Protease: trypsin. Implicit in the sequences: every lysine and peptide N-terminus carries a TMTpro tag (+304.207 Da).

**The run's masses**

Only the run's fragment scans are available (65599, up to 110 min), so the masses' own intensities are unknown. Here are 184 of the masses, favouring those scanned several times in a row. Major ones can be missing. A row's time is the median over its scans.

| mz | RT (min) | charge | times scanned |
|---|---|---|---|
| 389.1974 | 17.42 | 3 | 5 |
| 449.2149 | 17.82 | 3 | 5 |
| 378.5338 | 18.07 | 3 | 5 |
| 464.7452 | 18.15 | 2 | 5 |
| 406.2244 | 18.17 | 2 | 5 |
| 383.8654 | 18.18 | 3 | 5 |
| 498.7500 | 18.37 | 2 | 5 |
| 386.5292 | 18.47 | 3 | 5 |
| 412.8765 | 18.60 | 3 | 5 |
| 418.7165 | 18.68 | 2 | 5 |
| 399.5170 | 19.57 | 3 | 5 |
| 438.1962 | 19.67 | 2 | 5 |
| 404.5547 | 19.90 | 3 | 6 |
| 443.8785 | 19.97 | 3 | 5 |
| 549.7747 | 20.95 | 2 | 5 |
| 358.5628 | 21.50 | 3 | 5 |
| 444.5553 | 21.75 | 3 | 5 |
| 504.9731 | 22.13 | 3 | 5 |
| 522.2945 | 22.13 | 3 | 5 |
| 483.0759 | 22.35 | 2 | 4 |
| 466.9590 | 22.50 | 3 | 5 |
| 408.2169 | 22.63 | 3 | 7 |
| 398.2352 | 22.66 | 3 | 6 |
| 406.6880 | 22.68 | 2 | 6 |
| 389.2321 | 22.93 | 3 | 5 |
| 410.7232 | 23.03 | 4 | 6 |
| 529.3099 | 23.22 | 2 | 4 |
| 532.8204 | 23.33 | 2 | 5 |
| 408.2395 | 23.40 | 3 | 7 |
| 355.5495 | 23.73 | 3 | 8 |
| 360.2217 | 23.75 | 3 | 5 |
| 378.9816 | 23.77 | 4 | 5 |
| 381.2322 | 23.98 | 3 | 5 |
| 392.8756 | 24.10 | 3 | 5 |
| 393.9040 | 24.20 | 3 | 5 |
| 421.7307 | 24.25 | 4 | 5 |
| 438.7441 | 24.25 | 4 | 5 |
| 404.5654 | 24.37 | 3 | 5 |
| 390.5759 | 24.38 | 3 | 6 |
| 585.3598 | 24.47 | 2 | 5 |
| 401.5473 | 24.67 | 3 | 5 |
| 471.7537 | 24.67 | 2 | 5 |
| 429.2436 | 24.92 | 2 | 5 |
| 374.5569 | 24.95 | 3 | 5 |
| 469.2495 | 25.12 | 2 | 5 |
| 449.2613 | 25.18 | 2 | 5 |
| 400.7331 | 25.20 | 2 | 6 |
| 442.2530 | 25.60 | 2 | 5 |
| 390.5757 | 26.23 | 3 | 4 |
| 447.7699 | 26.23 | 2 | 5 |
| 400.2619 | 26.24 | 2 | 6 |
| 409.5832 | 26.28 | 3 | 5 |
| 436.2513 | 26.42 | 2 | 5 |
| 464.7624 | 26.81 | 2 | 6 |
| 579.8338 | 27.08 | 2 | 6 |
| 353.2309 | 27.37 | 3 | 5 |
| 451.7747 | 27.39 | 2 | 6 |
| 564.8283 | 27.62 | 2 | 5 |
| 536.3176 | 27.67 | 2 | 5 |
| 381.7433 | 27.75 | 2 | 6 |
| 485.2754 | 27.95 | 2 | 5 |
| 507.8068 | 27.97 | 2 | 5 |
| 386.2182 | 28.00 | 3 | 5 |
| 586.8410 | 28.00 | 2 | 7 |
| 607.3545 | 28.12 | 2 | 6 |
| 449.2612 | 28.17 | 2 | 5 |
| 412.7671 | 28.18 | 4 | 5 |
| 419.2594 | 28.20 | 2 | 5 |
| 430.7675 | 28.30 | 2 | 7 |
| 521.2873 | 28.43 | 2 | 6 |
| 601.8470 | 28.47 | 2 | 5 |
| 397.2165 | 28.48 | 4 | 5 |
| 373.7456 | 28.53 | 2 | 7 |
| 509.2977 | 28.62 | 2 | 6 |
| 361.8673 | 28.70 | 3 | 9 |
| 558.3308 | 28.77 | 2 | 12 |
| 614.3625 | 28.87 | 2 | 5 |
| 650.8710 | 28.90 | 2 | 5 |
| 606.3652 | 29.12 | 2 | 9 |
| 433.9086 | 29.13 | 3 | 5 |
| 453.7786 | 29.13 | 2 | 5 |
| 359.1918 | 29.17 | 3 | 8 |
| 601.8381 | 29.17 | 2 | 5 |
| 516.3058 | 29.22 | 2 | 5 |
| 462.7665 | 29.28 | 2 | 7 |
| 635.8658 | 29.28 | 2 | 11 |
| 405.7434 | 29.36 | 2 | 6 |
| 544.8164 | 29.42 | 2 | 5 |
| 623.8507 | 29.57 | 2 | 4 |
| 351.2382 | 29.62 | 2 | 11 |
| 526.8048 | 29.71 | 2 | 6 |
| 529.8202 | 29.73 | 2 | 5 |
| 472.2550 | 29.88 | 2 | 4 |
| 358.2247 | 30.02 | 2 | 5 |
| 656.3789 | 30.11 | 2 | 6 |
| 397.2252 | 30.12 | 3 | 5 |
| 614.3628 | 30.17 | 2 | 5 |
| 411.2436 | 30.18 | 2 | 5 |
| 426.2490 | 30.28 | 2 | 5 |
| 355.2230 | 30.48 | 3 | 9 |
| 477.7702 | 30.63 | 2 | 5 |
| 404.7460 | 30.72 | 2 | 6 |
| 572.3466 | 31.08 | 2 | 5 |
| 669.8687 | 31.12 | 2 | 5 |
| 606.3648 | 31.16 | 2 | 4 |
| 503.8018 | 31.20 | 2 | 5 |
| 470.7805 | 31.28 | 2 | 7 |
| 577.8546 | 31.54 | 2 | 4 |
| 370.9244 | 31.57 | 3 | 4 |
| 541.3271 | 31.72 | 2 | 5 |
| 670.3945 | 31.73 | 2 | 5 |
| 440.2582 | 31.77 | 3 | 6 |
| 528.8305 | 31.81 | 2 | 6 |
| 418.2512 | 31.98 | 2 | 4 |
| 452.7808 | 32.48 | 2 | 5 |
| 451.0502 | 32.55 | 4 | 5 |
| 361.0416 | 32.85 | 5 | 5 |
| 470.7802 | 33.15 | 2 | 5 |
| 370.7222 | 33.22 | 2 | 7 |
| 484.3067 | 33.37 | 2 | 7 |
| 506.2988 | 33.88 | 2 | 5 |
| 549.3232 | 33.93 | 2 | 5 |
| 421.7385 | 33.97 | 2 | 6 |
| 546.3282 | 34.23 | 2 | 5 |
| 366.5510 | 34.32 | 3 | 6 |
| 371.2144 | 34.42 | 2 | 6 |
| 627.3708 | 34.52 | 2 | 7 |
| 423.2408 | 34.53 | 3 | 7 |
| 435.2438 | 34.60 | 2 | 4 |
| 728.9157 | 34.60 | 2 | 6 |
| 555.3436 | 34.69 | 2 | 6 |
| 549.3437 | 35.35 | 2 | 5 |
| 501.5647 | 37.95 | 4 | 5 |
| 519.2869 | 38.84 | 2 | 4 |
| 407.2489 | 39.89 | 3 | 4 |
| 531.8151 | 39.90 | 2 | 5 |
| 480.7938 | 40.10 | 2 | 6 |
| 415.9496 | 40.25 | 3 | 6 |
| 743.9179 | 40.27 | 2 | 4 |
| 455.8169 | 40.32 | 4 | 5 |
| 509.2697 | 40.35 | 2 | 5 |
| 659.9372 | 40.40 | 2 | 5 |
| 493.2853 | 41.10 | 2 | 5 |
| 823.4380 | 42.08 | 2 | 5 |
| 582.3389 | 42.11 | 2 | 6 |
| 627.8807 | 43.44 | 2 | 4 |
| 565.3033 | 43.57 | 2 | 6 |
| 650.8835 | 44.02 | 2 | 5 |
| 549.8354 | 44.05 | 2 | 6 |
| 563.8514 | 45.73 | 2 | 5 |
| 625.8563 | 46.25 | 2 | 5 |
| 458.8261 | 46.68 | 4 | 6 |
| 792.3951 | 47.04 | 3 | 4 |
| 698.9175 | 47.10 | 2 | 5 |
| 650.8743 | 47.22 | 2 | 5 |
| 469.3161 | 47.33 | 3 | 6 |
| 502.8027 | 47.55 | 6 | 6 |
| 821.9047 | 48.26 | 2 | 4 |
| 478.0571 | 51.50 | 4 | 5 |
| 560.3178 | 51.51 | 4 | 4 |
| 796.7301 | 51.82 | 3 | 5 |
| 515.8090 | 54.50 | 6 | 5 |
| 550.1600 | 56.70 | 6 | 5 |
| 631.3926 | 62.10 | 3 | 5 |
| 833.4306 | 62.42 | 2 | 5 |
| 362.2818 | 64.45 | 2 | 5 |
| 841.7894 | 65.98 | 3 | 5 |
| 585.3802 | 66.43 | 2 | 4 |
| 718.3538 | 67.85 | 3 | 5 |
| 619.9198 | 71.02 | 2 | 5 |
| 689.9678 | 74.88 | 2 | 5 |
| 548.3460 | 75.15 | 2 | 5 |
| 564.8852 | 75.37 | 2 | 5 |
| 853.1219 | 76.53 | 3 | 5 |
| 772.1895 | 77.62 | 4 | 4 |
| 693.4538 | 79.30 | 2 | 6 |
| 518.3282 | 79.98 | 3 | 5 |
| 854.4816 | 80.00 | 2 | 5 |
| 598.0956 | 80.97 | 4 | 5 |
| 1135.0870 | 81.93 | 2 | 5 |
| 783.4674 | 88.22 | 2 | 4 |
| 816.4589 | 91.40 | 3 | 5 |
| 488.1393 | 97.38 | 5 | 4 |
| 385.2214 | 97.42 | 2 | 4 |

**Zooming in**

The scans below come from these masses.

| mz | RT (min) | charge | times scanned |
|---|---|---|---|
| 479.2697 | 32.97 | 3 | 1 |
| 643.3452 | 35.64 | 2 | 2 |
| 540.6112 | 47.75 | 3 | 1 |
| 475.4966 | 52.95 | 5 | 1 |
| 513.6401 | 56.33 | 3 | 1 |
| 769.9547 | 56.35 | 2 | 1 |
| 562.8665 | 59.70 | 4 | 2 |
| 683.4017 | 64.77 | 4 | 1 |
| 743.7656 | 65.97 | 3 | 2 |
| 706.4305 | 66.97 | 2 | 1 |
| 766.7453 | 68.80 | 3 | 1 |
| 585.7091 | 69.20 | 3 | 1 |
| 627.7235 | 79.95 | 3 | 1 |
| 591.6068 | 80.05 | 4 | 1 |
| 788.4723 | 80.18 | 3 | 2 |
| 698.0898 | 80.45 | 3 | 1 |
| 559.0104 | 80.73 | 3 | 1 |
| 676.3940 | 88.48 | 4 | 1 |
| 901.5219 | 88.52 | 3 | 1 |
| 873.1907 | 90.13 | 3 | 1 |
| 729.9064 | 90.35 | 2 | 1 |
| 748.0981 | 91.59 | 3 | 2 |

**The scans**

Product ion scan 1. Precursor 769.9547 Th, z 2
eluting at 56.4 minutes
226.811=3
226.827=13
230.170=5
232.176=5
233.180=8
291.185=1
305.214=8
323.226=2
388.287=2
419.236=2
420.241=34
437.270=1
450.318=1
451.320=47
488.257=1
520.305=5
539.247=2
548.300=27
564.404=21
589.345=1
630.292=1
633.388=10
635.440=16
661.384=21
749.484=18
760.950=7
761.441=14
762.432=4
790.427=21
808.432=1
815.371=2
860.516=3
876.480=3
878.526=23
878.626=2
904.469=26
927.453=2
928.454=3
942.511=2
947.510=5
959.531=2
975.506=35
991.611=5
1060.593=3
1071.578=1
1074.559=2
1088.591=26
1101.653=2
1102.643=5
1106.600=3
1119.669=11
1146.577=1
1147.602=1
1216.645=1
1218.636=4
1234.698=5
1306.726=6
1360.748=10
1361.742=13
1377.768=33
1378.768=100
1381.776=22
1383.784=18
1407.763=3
Assignments: 451.32 [y1 +K], 564.40 [y2 +I], 635.44 [y3 +A], 749.48 [y4 +N], 878.53 [y5 +E], 991.61 [y6 +I], 1119.67 [y7 +Q], 420.24 [b1 +D], 548.30 [b2 +Q], 661.38 [b3 +I], 790.43 [b4 +E], 904.47 [b5 +N], 975.51 [b6 +A], 1088.59 [b7 +I], 860.52 [y5-H2O], 1101.65 [y7-H2O], 1102.64 [y7-NH3], 520.31 [a2], 633.39 [a3], 762.43 [a4], 876.48 [a5], 947.51 [a6], 1060.59 [a7], 760.95 [parent-H2O++], 761.44 [parent-NH3++], 305.21 [cleaved tag]
Likeliest peptide: DQIENAIK
ID confidence: very high, 99%
Runners-up: none

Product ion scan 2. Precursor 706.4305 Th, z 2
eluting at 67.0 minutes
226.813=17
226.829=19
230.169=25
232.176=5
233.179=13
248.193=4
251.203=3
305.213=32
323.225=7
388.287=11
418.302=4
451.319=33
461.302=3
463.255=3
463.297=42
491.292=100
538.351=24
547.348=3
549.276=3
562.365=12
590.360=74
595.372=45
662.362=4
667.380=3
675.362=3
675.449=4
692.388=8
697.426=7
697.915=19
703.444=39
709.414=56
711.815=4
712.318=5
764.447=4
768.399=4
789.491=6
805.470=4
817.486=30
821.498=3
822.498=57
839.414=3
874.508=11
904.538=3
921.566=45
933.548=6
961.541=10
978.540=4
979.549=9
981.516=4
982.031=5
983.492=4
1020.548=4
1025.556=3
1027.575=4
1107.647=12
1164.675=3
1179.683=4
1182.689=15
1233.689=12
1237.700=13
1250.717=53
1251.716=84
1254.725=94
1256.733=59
Assignments: 451.32 [y1 +K], 538.35 [y2 +S], 595.37 [y3 +G], 709.41 [y4 +N], 822.50 [y5 +L], 921.57 [y6 +V], 491.29 [b1 +W], 590.36 [b2 +V], 703.44 [b3 +L], 817.49 [b4 +N], 874.51 [b5 +G], 961.54 [b6 +S], 692.39 [y4-NH3], 805.47 [y5-NH3], 904.54 [y6-NH3], 463.30 [a1], 562.37 [a2], 675.45 [a3], 789.49 [a4], 933.55 [a6], 697.43 [parent-H2O++], 697.92 [parent-NH3++], 305.21 [cleaved tag]
Likeliest peptide: WVLNGSK
ID confidence: very high, 99%
Runners-up: none

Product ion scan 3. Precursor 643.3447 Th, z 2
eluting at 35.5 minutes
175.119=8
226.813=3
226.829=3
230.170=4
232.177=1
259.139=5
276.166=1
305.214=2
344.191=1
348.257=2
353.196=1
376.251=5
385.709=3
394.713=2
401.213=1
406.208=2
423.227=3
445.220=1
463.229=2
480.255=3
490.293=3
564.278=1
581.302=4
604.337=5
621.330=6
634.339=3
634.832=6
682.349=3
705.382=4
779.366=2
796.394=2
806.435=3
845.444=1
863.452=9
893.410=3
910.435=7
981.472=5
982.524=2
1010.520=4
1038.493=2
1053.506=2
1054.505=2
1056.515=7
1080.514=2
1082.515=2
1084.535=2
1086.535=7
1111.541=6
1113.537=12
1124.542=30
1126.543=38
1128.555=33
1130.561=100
Assignments: 175.12 [y1 +R], 276.17 [y2 +T], 480.26 [y4 +GF], 581.30 [y5 +T], 682.35 [y6 +T], 796.39 [y7 +N], 910.44 [y8 +N], 376.25 [b1 +A], 490.29 [b2 +N], 604.34 [b3 +N], 705.38 [b4 +T], 806.44 [b5 +T], 863.45 [b6 +G], 1010.52 [b7 +F], 259.14 [y2-NH3], 406.21 [y3-NH3], 463.23 [y4-NH3], 564.28 [y5-NH3], 779.37 [y7-NH3], 893.41 [y8-NH3], 845.44 [b6-H2O], 348.26 [a1], 982.52 [a7], 634.34 [parent-H2O++], 634.83 [parent-NH3++], 305.21 [cleaved tag]
Likeliest peptide: ANNTTGFTR
ID confidence: very high, 99%
Runners-up: none

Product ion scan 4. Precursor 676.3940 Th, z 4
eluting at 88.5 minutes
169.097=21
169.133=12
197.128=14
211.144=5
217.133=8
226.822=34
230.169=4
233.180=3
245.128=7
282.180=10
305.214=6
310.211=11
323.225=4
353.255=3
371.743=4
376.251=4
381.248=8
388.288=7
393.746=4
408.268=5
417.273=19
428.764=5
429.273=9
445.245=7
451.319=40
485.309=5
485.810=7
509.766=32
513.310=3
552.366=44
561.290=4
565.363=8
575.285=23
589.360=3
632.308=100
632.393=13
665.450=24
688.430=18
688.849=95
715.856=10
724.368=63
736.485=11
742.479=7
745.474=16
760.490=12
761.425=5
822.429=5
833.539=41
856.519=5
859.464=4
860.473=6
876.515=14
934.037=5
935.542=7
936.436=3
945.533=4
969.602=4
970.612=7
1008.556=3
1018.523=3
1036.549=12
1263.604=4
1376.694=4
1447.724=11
Assignments: 451.32 [y1 +K], 552.37 [y2 +T], 665.45 [y3 +L], 736.49 [y4 +A], 833.54 [y5 +P], 417.27 [y5++], 376.25 [b1 +A], 513.31 [b2 +H], 761.43 [b4 +TF], 445.25 [b5++ +Q], 1018.52 [b6 +E], 509.77 [b6++], 575.29 [b7++ +M], 1263.60 [b8 +N], 632.31 [b8++], 1376.69 [b9 +L], 688.85 [b9++], 1447.72 [b10 +A], 724.37 [b10++], 822.43 [b12++ +PV], 408.27 [y5-H2O++], 715.86 [b10-NH3++], 485.31 [a2], 169.10 [int AP], 169.13 [int PV-CO], 197.13 [int PV], 211.14 [int LP], 282.18 [int LAP], 310.21 [int PVL], 381.25 [int LAPV], 305.21 [cleaved tag]
Likeliest peptide: AHTFQEMNLAPVLLPALTK
ID confidence: very high, 99%
Runners-up: none

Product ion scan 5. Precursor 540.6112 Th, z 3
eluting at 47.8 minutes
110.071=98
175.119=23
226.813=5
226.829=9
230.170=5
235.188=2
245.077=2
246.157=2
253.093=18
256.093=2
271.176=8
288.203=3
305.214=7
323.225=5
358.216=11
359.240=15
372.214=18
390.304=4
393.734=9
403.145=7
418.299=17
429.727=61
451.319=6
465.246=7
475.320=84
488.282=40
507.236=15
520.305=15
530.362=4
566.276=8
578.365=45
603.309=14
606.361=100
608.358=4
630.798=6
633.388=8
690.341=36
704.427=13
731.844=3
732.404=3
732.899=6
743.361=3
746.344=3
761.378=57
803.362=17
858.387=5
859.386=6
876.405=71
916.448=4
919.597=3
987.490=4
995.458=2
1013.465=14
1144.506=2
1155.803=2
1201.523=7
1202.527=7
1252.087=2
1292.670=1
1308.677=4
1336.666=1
Assignments: 175.12 [y1 +R], 288.20 [y2 +L], 359.24 [y3 +A], 488.28 [y4 +E], 603.31 [y5 +D], 690.34 [y6 +S], 761.38 [y7 +A], 876.41 [y8 +D], 1013.47 [y9 +H], 507.24 [y9++], 1144.51 [y10 +M], 1201.52 [y11 +G], 418.30 [b1 +L], 475.32 [b2 +G], 606.36 [b3 +M], 372.21 [b4++ +H], 429.73 [b5++ +D], 465.25 [b6++ +A], 566.28 [b8++ +SD], 630.80 [b9++ +E], 271.18 [y2-NH3], 859.39 [y8-NH3], 995.46 [y9-H2O], 390.30 [a1], 578.37 [a3], 245.08 [int DE], 253.09 [int HD], 403.15 [int ASDE], 110.07 [immonium H], 305.21 [cleaved tag], 1202.53 [y11 isotope]
Likeliest peptide: LGMHDASDEALR via the M+1 peak
ID confidence: very high, 99%
Runners-up: none

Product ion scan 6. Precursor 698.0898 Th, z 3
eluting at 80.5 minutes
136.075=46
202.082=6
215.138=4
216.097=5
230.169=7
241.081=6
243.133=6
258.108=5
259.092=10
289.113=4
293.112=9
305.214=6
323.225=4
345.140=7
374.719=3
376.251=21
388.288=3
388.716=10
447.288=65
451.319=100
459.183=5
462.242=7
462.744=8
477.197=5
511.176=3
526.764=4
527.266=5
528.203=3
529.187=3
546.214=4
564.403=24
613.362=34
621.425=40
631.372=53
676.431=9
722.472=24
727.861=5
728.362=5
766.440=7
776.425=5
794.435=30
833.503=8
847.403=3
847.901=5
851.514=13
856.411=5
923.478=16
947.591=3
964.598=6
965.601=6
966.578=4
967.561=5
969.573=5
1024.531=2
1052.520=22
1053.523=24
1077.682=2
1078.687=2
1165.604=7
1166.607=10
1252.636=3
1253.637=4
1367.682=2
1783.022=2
Assignments: no ion series assigned
Likeliest peptide: no confident match
Several fragments fit a peptide of similar m/z: AAPSYEELSNSQELLETGIK (4+, m/z 697.63): 447.29 [b2], 451.32 [y1], 564.40 [y2], 621.43 [y3], 631.37 [b4], 722.47 [y4], 794.44 [b5], 851.51 [y5], 923.48 [b6], 964.60 [y6], 1052.52 [b7], 1077.68 [y7], 1165.60 [b8], 1252.64 [b9]

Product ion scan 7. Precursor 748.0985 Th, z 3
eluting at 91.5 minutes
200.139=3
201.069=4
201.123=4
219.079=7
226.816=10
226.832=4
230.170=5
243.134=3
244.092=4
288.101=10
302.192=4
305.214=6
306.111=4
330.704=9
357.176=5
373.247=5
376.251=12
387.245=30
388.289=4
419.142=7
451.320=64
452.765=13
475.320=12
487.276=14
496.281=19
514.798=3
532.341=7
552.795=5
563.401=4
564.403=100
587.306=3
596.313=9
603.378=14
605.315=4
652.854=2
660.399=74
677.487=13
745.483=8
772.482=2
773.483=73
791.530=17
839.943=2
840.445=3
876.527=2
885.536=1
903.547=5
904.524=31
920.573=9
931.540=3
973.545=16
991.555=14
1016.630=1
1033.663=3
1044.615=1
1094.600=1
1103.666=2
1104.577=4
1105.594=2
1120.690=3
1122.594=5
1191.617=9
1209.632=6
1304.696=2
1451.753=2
Assignments: 451.32 [y1 +K], 564.40 [y2 +L], 677.49 [y3 +I], 791.53 [y4 +N], 920.57 [y5 +E], 1033.66 [y6 +L], 1120.69 [y7 +S], 376.25 [b1 +A], 475.32 [b2 +V], 532.34 [b3 +G], 603.38 [b4 +A], 660.40 [b5 +G], 773.48 [b6 +I], 904.52 [b7 +M], 991.56 [b8 +S], 1122.59 [b9 +M], 1209.63 [b10 +S], 1451.75 [b12 +LE], 903.55 [y5-NH3], 1016.63 [y6-NH3], 1103.67 [y7-NH3], 973.55 [b8-H2O], 1104.58 [b9-H2O], 1191.62 [b10-H2O], 1304.70 [b11-H2O], 876.53 [a7], 1094.60 [a9], 201.07 [int MS-H2O], 201.12 [int SL], 219.08 [int MS], 243.13 [int LE], 244.09 [int EN], 288.10 [int SMS-H2O], 306.11 [int SMS], 357.18 [int LEN], 305.21 [cleaved tag]
Likeliest peptide: AVGAGIMSMSLENILK
ID confidence: very high, 99%
Runners-up: none

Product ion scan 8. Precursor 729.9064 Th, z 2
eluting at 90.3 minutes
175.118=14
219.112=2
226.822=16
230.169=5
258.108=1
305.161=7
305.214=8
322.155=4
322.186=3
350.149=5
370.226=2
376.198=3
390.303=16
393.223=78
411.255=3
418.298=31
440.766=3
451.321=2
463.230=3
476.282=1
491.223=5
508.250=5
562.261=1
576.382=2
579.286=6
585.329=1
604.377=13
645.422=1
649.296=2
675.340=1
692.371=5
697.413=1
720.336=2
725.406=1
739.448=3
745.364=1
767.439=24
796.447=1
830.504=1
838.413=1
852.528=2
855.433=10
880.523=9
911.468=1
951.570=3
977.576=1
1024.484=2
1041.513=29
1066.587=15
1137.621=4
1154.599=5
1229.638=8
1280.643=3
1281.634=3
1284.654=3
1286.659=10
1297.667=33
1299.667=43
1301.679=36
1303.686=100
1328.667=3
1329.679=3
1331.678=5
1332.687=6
Assignments: 175.12 [y1 +R], 322.19 [y2 +F], 393.22 [y3 +A], 508.25 [y4 +D], 579.29 [y5 +A], 692.37 [y6 +I], 855.43 [y7 +Y], 1041.51 [y8 +W], 418.30 [b1 +I], 604.38 [b2 +W], 767.44 [b3 +Y], 880.52 [b4 +I], 1066.59 [b6 +AD], 1137.62 [b7 +A], 305.16 [y2-NH3], 376.20 [y3-NH3], 491.22 [y4-NH3], 562.26 [y5-NH3], 675.34 [y6-NH3], 838.41 [y7-NH3], 1024.48 [y8-NH3], 390.30 [a1], 576.38 [a2], 739.45 [a3], 852.53 [a4], 219.11 [int AF], 258.11 [int ADA], 322.16 [int WY-CO], 350.15 [int WY], 463.23 [int WYI], 305.21 [cleaved tag]
Likeliest peptide: IWYIADAFR
ID confidence: very high, 99%
Runners-up: none

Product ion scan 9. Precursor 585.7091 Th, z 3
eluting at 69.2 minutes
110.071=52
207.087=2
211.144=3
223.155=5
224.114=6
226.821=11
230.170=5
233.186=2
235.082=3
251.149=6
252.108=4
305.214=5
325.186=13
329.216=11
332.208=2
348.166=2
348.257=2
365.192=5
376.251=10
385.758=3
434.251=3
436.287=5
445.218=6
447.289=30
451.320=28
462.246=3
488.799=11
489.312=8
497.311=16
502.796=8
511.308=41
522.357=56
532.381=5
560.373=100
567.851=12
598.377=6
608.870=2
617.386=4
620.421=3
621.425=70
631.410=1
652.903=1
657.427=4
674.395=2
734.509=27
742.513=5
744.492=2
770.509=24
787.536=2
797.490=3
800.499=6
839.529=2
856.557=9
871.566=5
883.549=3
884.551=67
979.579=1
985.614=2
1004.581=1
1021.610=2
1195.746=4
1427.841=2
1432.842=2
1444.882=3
Assignments: 451.32 [y1 +K], 522.36 [y2 +A], 621.43 [y3 +V], 734.51 [y4 +L], 871.57 [y5 +H], 436.29 [y5++], 985.61 [y6 +N], 1195.75 [y8 +PL], 598.38 [y8++], 376.25 [b1 +A], 447.29 [b2 +A], 560.37 [b3 +L], 657.43 [b4 +P], 770.51 [b5 +L], 884.55 [b6 +N], 1021.61 [b7 +H], 511.31 [b7++], 567.85 [b8++ +L], 617.39 [b9++ +V], 652.90 [b10++ +A], 1004.58 [b7-NH3], 502.80 [b7-NH3++], 608.87 [b9-NH3++], 348.26 [a1], 532.38 [a3], 742.51 [a5], 856.56 [a6], 211.14 [int LP], 223.16 [int HL-CO], 224.11 [int NH-CO], 251.15 [int HL], 252.11 [int NH], 325.19 [int PLN], 365.19 [int LNH], 462.25 [int PLNH], 674.40 [int PLNHLV], 110.07 [immonium H], 305.21 [cleaved tag]
Likeliest peptide: AALPLNHLVAK
ID confidence: very high, 99%
Runners-up: none

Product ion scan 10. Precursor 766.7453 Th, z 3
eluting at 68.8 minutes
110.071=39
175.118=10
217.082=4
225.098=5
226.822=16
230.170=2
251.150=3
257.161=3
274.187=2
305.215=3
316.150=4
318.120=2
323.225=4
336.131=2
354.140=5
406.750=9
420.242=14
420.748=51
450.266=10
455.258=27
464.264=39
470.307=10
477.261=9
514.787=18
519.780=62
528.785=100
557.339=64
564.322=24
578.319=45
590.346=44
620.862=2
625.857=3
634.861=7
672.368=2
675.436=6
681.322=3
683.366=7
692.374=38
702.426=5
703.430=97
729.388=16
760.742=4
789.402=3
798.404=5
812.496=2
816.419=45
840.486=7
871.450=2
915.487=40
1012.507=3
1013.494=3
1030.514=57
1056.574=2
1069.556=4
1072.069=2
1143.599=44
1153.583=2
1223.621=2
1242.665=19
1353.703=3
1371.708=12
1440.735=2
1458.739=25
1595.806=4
Assignments: 175.12 [y1 +R], 274.19 [y2 +V], 470.31 [y4 +PV], 557.34 [y5 +S], 672.37 [y6 +D], 729.39 [y7 +G], 816.42 [y8 +S], 915.49 [y9 +V], 1030.51 [y10 +D], 1143.60 [y11 +I], 1242.67 [y12 +V], 1371.71 [y13 +E], 1458.74 [y14 +S], 1595.81 [y15 +H], 798.40 [y15++], 420.24 [b1 +D], 477.26 [b2 +G], 590.35 [b3 +I], 703.43 [b4 +L], 840.49 [b5 +H], 420.75 [b5++], 464.26 [b6++ +S], 528.79 [b7++ +E], 578.32 [b8++ +V], 634.86 [b9++ +I], 692.37 [b10++ +D], 871.45 [b14++], 257.16 [y2-NH3], 1012.51 [y10-H2O], 1013.49 [y10-NH3], 1353.70 [y13-H2O], 1440.74 [y14-H2O], 789.40 [y15-H2O++], 455.26 [b6-H2O++], 519.78 [b7-H2O++], 625.86 [b9-H2O++], 683.37 [b10-H2O++], 675.44 [a4], 812.50 [a5], 760.74 [parent-H2O+++], 217.08 [int SE], 225.10 [int HS], 251.15 [int LH], 316.15 [int SEV], 336.13 [int HSE-H2O], 354.14 [int HSE], 110.07 [immonium H], 305.22 [cleaved tag]
Likeliest peptide: DGILHSEVIDVSGDSPVVR
ID confidence: very high, 99%
Runners-up: none

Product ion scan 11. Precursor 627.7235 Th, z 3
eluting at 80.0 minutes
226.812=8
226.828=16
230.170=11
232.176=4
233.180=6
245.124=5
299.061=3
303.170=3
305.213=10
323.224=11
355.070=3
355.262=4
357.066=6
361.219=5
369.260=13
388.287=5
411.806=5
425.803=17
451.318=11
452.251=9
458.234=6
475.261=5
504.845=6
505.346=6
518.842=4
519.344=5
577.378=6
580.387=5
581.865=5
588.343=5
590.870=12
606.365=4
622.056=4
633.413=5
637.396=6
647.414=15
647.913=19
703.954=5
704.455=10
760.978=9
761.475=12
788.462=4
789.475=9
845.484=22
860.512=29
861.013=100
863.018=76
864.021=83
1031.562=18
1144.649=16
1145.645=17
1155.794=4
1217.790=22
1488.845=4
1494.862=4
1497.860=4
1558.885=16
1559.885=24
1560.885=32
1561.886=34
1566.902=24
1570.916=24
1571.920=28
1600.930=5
Assignments: 361.22 [y3 +VSR], 475.26 [y4 +N], 588.34 [y5 +L], 788.46 [y7 +SL], 845.48 [y8 +G], 1031.56 [y9 +W], 1144.65 [y10 +L], 369.26 [b1++ +K], 425.80 [b2++ +L], 518.84 [b3++ +W], 590.87 [b5++ +GS], 647.41 [b6++ +L], 703.95 [b7++ +L], 760.98 [b8++ +N], 245.12 [y2-NH3], 458.23 [y4-NH3], 581.87 [b5-H2O++], 305.21 [cleaved tag], 519.34 [b3++ isotope], 647.91 [b6++ isotope], 761.48 [b8++ isotope], 1145.65 [y10 isotope]
Likeliest peptide: KLWGSLLNVSR
ID confidence: very high, 99%
Runners-up: none

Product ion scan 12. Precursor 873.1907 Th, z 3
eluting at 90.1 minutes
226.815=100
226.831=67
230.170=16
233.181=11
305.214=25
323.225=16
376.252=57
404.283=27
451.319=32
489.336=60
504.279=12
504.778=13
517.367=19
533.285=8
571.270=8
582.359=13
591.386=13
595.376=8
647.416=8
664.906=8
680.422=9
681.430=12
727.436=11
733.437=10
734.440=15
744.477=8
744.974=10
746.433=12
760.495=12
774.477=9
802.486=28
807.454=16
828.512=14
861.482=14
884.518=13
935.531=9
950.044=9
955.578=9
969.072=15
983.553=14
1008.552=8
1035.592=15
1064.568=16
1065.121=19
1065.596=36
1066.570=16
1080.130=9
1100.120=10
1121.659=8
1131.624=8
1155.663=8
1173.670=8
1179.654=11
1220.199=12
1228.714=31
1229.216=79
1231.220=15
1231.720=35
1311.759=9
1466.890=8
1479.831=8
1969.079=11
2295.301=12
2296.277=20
Assignments: 451.32 [y1 +K], 582.36 [y2 +M], 681.43 [y3 +V], 983.55 [y6 +SSQ], 1065.12 [y13++], 1121.66 [y14++ +L], 376.25 [b1 +A], 489.34 [b2 +L], 828.51 [b5 +PEL], 744.48 [b8++ +LKN], 969.07 [b12++], 305.21 [cleaved tag], 744.97 [b8++ isotope]
Likeliest peptide: ALPELLKNFSSQVMK
ID confidence: high, 95%
Runners-up: none

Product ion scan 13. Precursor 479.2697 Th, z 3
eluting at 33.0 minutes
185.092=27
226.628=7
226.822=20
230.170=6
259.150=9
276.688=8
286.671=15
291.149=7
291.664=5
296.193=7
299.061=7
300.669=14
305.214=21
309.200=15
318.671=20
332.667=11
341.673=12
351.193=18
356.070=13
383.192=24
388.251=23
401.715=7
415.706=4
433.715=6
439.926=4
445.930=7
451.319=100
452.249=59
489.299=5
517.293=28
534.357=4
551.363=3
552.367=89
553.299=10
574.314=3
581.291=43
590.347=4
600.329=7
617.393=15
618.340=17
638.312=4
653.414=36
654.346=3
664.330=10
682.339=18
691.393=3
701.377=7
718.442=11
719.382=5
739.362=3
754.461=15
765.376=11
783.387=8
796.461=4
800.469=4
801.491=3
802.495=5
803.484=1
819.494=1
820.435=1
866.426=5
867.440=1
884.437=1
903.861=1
Assignments: 451.32 [y1 +K], 552.37 [y2 +T], 276.69 [y2++], 653.41 [y3 +T], 754.46 [y4 +T], 452.25 [b1 +M(+15.99)], 581.29 [b2 +E], 682.34 [b3 +T], 783.39 [b4 +T], 884.44 [b5 +T], 534.36 [y2-H2O], 517.29 [b2-CH4SO], 618.34 [b3-CH4SO], 664.33 [b3-H2O], 765.38 [b4-H2O], 820.44 [b5-CH4SO], 866.43 [b5-H2O], 553.30 [a2], 654.35 [a3], 305.21 [cleaved tag]
Likeliest peptide: M(+15.99)ETTTTK
ID confidence: very high, 99%
Runners-up: none

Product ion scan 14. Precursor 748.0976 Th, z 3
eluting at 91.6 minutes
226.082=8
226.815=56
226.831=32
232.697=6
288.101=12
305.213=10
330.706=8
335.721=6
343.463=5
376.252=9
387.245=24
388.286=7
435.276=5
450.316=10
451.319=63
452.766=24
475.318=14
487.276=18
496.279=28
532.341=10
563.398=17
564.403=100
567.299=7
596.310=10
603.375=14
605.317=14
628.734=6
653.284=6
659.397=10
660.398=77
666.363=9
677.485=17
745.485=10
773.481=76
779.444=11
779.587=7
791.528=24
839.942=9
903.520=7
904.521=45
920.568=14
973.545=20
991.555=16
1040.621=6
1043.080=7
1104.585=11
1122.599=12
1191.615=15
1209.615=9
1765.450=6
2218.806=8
Same precursor as scan 7 and at about the same time. Shared peaks include that scan's b8, b9, b10, y1, y2, y3, y4 and y5.
Assignments: 451.32 [y1 +K], 564.40 [y2 +L], 677.49 [y3 +I], 791.53 [y4 +N], 920.57 [y5 +E], 376.25 [b1 +A], 475.32 [b2 +V], 532.34 [b3 +G], 603.38 [b4 +A], 660.40 [b5 +G], 773.48 [b6 +I], 904.52 [b7 +M], 991.56 [b8 +S], 1122.60 [b9 +M], 1209.62 [b10 +S], 973.55 [b8-H2O], 1104.59 [b9-H2O], 1191.62 [b10-H2O], 745.49 [a6], 305.21 [cleaved tag]
Likeliest peptide: AVGAGIMSMSLENILK
ID confidence: very high, 99%
Runners-up: none

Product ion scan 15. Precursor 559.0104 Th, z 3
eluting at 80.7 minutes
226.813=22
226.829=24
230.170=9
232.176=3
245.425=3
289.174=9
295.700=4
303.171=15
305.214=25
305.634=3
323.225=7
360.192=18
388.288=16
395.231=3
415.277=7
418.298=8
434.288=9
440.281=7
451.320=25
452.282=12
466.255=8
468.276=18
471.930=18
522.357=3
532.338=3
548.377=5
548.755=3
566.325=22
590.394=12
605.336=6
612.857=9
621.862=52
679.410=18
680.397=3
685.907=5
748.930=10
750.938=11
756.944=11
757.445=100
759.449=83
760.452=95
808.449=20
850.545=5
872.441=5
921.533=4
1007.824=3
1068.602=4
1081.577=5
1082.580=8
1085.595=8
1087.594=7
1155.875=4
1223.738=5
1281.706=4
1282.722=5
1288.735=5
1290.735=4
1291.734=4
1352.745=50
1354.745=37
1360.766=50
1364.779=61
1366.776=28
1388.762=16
Assignments: 451.32 [y1 +K], 434.29 [y4++ +LFR], 1223.74 [y7 +NLE], 452.28 [b1 +F], 566.33 [b2 +N], 679.41 [b3 +L], 808.45 [b4 +E], 921.53 [b5 +L], 1068.60 [b6 +F], 612.86 [b7++ +R], 590.39 [y2-NH3], 295.70 [y2-NH3++], 850.55 [y4-NH3], 305.21 [cleaved tag]
Likeliest peptide: FNLELFRK
ID confidence: high, 90%
Runners-up: none

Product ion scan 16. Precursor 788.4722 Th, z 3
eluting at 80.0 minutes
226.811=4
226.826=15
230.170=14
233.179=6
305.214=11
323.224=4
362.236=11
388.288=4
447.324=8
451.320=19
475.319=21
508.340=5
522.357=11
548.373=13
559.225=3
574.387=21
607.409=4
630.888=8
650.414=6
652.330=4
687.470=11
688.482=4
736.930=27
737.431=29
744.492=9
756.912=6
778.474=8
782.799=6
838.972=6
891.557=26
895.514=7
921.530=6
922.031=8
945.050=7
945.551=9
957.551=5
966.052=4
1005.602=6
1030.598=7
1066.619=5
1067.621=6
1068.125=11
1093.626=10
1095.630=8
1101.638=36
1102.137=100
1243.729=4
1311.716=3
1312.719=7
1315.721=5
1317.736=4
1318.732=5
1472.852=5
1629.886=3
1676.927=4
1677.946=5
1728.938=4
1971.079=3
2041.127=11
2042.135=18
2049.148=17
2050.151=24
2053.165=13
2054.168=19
Assignments: 451.32 [y1 +K], 522.36 [y2 +A], 650.41 [y3 +Q], 778.47 [y5 +GA], 1676.93 [y13], 838.97 [y13++], 895.51 [y14++ +L], 945.05 [y15++ +V], 362.24 [b1 +G], 475.32 [b2 +I], 574.39 [b3 +V], 687.47 [b4 +L], 744.49 [b5 +G], 891.56 [b6 +F], 1005.60 [b7 +N], 630.89 [b9++ +VR], 1472.85 [b11 +PD], 736.93 [b11++], 921.53 [b15++], 447.32 [a2], 782.80 [parent-NH3+++], 305.21 [cleaved tag], 737.43 [b11++ isotope], 922.03 [b15++ isotope], 945.55 [y15++ isotope]
Likeliest peptide: GIVLGFNVRPDLGAQAK
ID confidence: low, 60%
Runners-up: GIVIGFNVRPDLGAQAK (very low, 35%)
Leucine and isoleucine cannot be told apart here.

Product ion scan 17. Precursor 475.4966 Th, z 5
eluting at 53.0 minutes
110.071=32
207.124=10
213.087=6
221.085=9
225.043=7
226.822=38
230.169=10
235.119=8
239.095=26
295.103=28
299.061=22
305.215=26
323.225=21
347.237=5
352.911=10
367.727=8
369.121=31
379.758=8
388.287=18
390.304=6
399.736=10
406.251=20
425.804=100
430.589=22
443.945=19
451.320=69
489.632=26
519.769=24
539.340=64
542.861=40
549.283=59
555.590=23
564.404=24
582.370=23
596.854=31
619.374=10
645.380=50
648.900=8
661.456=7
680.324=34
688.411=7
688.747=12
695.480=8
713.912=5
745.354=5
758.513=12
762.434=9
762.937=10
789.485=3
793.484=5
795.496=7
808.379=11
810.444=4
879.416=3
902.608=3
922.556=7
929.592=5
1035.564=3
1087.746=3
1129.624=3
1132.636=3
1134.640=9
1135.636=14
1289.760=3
Assignments: 451.32 [y1 +K], 564.40 [y2 +L], 661.46 [y3 +P], 758.51 [y4 +P], 379.76 [y4++], 539.34 [y6++ +YR], 596.85 [y7++ +D], 1289.76 [y8 +P], 645.38 [y8++], 430.59 [y8+++], 713.91 [y9++ +H], 762.43 [y10++ +P], 425.80 [b2++ +LK], 542.86 [b4++ +PH], 648.90 [b6++ +PD], 390.30 [a1], 207.12 [int PH-CO], 213.09 [int PD], 235.12 [int PH], 110.07 [immonium H], 305.22 [cleaved tag], 762.94 [y10++ isotope]
Likeliest peptide: LKPHPDYRPPLK
ID confidence: very high, 99%
Runners-up: none

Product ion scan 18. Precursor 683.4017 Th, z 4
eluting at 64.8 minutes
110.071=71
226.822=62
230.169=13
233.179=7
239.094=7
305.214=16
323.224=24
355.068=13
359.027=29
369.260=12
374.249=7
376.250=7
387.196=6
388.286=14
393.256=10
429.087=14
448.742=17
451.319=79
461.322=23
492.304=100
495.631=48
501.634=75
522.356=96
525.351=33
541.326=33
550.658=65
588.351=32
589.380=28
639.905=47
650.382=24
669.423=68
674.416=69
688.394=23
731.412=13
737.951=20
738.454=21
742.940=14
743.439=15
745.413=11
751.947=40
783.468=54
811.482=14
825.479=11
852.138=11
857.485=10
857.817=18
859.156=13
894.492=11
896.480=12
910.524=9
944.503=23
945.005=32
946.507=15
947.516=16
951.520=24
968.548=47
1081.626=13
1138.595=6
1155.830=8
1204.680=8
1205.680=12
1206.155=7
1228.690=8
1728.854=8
Assignments: 451.32 [y1 +K], 522.36 [y2 +A], 669.42 [y3 +F], 783.47 [y4 +N], 968.55 [y6 +GQ], 1081.63 [y7 +L], 1228.69 [y8 +F], 369.26 [b1++ +K], 461.32 [b3++ +AL], 525.35 [b4++ +Q], 589.38 [b6++ +AG], 639.91 [b7++ +T], 751.95 [b9++ +SH], 501.63 [b9+++], 825.48 [b10++ +F], 550.66 [b10+++], 588.35 [b11+++ +L], 894.49 [y5-NH3], 951.52 [y6-NH3], 896.48 [y14-H2O++], 674.42 [b8-H2O++], 742.94 [b9-H2O++], 743.44 [b9-NH3++], 110.07 [immonium H], 305.21 [cleaved tag]
Likeliest peptide: KALQAGTSHFLGQNFAK
ID confidence: very high, 99%
Runners-up: none

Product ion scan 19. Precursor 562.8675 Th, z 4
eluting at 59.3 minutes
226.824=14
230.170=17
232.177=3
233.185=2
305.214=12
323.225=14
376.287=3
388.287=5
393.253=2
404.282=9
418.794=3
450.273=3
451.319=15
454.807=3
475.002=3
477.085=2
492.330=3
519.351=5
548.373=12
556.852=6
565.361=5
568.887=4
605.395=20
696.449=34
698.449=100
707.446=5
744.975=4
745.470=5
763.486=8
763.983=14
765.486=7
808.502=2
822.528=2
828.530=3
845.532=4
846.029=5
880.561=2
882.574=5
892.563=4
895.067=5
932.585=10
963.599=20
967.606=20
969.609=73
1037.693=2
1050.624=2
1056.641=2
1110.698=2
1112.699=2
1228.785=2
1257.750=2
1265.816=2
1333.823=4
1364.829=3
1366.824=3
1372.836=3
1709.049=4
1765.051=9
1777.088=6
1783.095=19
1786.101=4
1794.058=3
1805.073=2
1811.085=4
Assignments: 451.32 [y1 +K], 548.37 [y2 +P], 605.40 [y3 +G], 1037.69 [y4 +K], 519.35 [y4++], 568.89 [y5++ +V], 1265.82 [y6 +E], 404.28 [b1 +V], 418.79 [b2++ +K], 492.33 [b3++ +F], 1112.70 [b4 +E], 556.85 [b4++], 822.53 [b6++ +VK], 376.29 [a1], 305.21 [cleaved tag]
Likeliest peptide: VKFEVKGPK
ID confidence: very high, 99%
Runners-up: none

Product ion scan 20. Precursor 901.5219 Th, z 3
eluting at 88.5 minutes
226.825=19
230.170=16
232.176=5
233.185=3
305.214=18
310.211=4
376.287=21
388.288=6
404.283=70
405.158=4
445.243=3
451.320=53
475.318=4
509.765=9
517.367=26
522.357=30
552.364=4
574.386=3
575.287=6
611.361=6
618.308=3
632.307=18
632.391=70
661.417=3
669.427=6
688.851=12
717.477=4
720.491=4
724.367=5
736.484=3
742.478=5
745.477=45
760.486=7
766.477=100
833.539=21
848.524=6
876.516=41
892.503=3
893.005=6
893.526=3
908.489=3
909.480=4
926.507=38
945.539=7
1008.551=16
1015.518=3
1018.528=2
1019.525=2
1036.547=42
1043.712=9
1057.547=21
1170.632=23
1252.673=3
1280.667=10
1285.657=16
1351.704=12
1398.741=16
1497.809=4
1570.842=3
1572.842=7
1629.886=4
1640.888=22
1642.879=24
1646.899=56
The same neutral mass as scan 4, at another charge and at about the same time. The peaks in common include scan 4's b7++, b8++, b9++, b10++, y1, y2, y4 and y5.
Assignments: 451.32 [y1 +K], 552.36 [y2 +T], 736.48 [y4 +AL], 833.54 [y5 +P], 445.24 [b5++], 1018.53 [b6 +E], 509.77 [b6++], 575.29 [b7++ +M], 632.31 [b8++ +N], 688.85 [b9++ +L], 724.37 [b10++ +A], 926.51 [b14-H2O++], 305.21 [cleaved tag], 1019.53 [b6 isotope]
Likeliest peptide: AHTFQEMNLAPVLLPALTK
ID confidence: very high, 99%
Runners-up: none
Probable second peptide in the scan: AVVSVPIIGIVK (2+, m/z 902.10): 475.32 [b2], 574.39 [b3], 661.42 [b4], 720.49 [y4], 760.49 [b5], 1043.71 [y7]

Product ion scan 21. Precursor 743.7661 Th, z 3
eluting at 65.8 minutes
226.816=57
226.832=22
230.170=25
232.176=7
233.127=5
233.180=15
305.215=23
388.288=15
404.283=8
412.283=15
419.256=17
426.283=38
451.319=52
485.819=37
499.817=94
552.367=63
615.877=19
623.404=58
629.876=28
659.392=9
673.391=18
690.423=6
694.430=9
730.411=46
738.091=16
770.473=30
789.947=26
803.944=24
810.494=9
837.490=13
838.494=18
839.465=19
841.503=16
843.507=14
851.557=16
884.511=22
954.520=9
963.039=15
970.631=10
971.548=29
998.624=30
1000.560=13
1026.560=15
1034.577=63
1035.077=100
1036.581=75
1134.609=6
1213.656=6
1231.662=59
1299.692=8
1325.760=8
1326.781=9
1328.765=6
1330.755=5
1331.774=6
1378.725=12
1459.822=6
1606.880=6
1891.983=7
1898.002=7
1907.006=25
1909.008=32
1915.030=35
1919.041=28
Assignments: 451.32 [y1 +K], 552.37 [y2 +T], 623.40 [y3 +A], 770.47 [y4 +F], 884.51 [y5 +N], 971.55 [y6 +S], 1134.61 [y7 +Y], 1231.66 [y8 +P], 1378.73 [y9 +F], 419.26 [b1 +N], 851.56 [b2 +K], 426.28 [b2++], 998.62 [b3 +F], 499.82 [b3++], 629.88 [b5++ +PY], 673.39 [b6++ +S], 1459.82 [b7 +N], 730.41 [b7++], 1606.88 [b8 +F], 803.94 [b8++], 839.47 [b9++ +A], 954.52 [y6-NH3], 1213.66 [y8-H2O], 970.63 [a3], 738.09 [parent-NH3+++], 305.22 [cleaved tag]
Likeliest peptide: NKFPYSNFATK
ID confidence: very high, 99%
Runners-up: none

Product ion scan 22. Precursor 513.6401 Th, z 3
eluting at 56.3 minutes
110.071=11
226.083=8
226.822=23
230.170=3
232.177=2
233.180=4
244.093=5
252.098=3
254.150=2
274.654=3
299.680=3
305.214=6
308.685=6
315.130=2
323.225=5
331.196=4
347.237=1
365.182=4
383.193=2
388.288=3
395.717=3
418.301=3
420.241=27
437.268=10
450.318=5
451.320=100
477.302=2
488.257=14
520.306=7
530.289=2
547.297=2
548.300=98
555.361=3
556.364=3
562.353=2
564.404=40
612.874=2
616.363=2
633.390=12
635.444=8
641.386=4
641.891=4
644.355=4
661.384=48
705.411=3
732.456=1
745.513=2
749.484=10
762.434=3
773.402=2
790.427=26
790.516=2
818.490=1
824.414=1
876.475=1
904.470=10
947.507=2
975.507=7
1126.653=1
The same neutral mass as scan 1, in a different charge state and at about the same time. Recurring here: that scan's b3, b4, b5, b6, y1, y2, y3 and y4.
Assignments: 451.32 [y1 +K], 564.40 [y2 +I], 635.44 [y3 +A], 749.48 [y4 +N], 420.24 [b1 +D], 548.30 [b2 +Q], 661.38 [b3 +I], 790.43 [b4 +E], 904.47 [b5 +N], 975.51 [b6 +A], 732.46 [y4-NH3], 530.29 [b2-H2O], 644.36 [b3-NH3], 773.40 [b4-NH3], 520.31 [a2], 633.39 [a3], 762.43 [a4], 876.48 [a5], 947.51 [a6], 226.08 [int EN-H2O], 244.09 [int EN], 315.13 [int ENA], 305.21 [cleaved tag]
Likeliest peptide: DQIENAIK
ID confidence: very high, 99%
Runners-up: none

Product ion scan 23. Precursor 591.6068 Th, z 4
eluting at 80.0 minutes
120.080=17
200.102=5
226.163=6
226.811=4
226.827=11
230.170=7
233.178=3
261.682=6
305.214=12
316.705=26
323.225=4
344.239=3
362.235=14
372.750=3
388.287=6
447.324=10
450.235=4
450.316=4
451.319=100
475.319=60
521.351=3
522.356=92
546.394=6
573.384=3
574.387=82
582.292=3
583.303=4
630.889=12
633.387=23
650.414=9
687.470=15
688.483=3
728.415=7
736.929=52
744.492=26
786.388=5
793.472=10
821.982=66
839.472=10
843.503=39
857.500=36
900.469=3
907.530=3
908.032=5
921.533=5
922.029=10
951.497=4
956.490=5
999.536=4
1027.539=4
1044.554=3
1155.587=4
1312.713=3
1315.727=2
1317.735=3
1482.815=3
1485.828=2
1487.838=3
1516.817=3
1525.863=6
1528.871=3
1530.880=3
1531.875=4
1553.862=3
Assignments: 451.32 [y1 +K], 226.16 [y1++], 522.36 [y2 +A], 261.68 [y2++], 650.41 [y3 +Q], 362.24 [b1 +G], 475.32 [b2 +I], 574.39 [b3 +V], 687.47 [b4 +L], 744.49 [b5 +G], 630.89 [b9++], 736.93 [b11++ +PD], 793.47 [b12++ +L], 821.98 [b13++ +G], 857.50 [b14++ +A], 921.53 [b15++ +Q], 633.39 [y3-NH3], 728.42 [b11-NH3++], 447.32 [a2], 546.39 [a3], 200.10 [int AQ], 120.08 [immonium F], 305.21 [cleaved tag], 922.03 [b15++ isotope]
Likeliest peptide: GIVLGFNVRPDLGAQAK
ID confidence: low, 60%
Runners-up: GIVIGFNVRPDLGAQAK (very low, 35%)
Leucine and isoleucine cannot be told apart here.

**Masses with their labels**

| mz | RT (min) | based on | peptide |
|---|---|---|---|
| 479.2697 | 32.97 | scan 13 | M(+15.99)ETTTTK |
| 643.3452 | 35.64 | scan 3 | ANNTTGFTR |
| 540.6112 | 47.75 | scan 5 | LGMHDASDEALR via the M+1 peak |
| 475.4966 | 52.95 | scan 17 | LKPHPDYRPPLK |
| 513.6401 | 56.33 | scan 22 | DQIENAIK |
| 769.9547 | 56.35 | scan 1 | DQIENAIK |
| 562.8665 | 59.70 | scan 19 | VKFEVKGPK |
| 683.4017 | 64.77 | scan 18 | KALQAGTSHFLGQNFAK |
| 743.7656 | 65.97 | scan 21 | NKFPYSNFATK |
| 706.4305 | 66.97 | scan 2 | WVLNGSK |
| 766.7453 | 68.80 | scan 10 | DGILHSEVIDVSGDSPVVR |
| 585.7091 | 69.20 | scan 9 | AALPLNHLVAK |
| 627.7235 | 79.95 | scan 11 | KLWGSLLNVSR |
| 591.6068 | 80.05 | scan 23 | GIVLGFNVRPDLGAQAK (I or L uncertain) |
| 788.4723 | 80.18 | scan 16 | GIVLGFNVRPDLGAQAK (I or L uncertain) |
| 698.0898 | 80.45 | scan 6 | unlabelled |
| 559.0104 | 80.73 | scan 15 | FNLELFRK |
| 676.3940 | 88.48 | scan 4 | AHTFQEMNLAPVLLPALTK |
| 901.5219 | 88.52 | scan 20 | AHTFQEMNLAPVLLPALTK |
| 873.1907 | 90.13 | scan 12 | ALPELLKNFSSQVMK |
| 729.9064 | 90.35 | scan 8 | IWYIADAFR |
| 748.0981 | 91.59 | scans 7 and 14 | AVGAGIMSMSLENILK |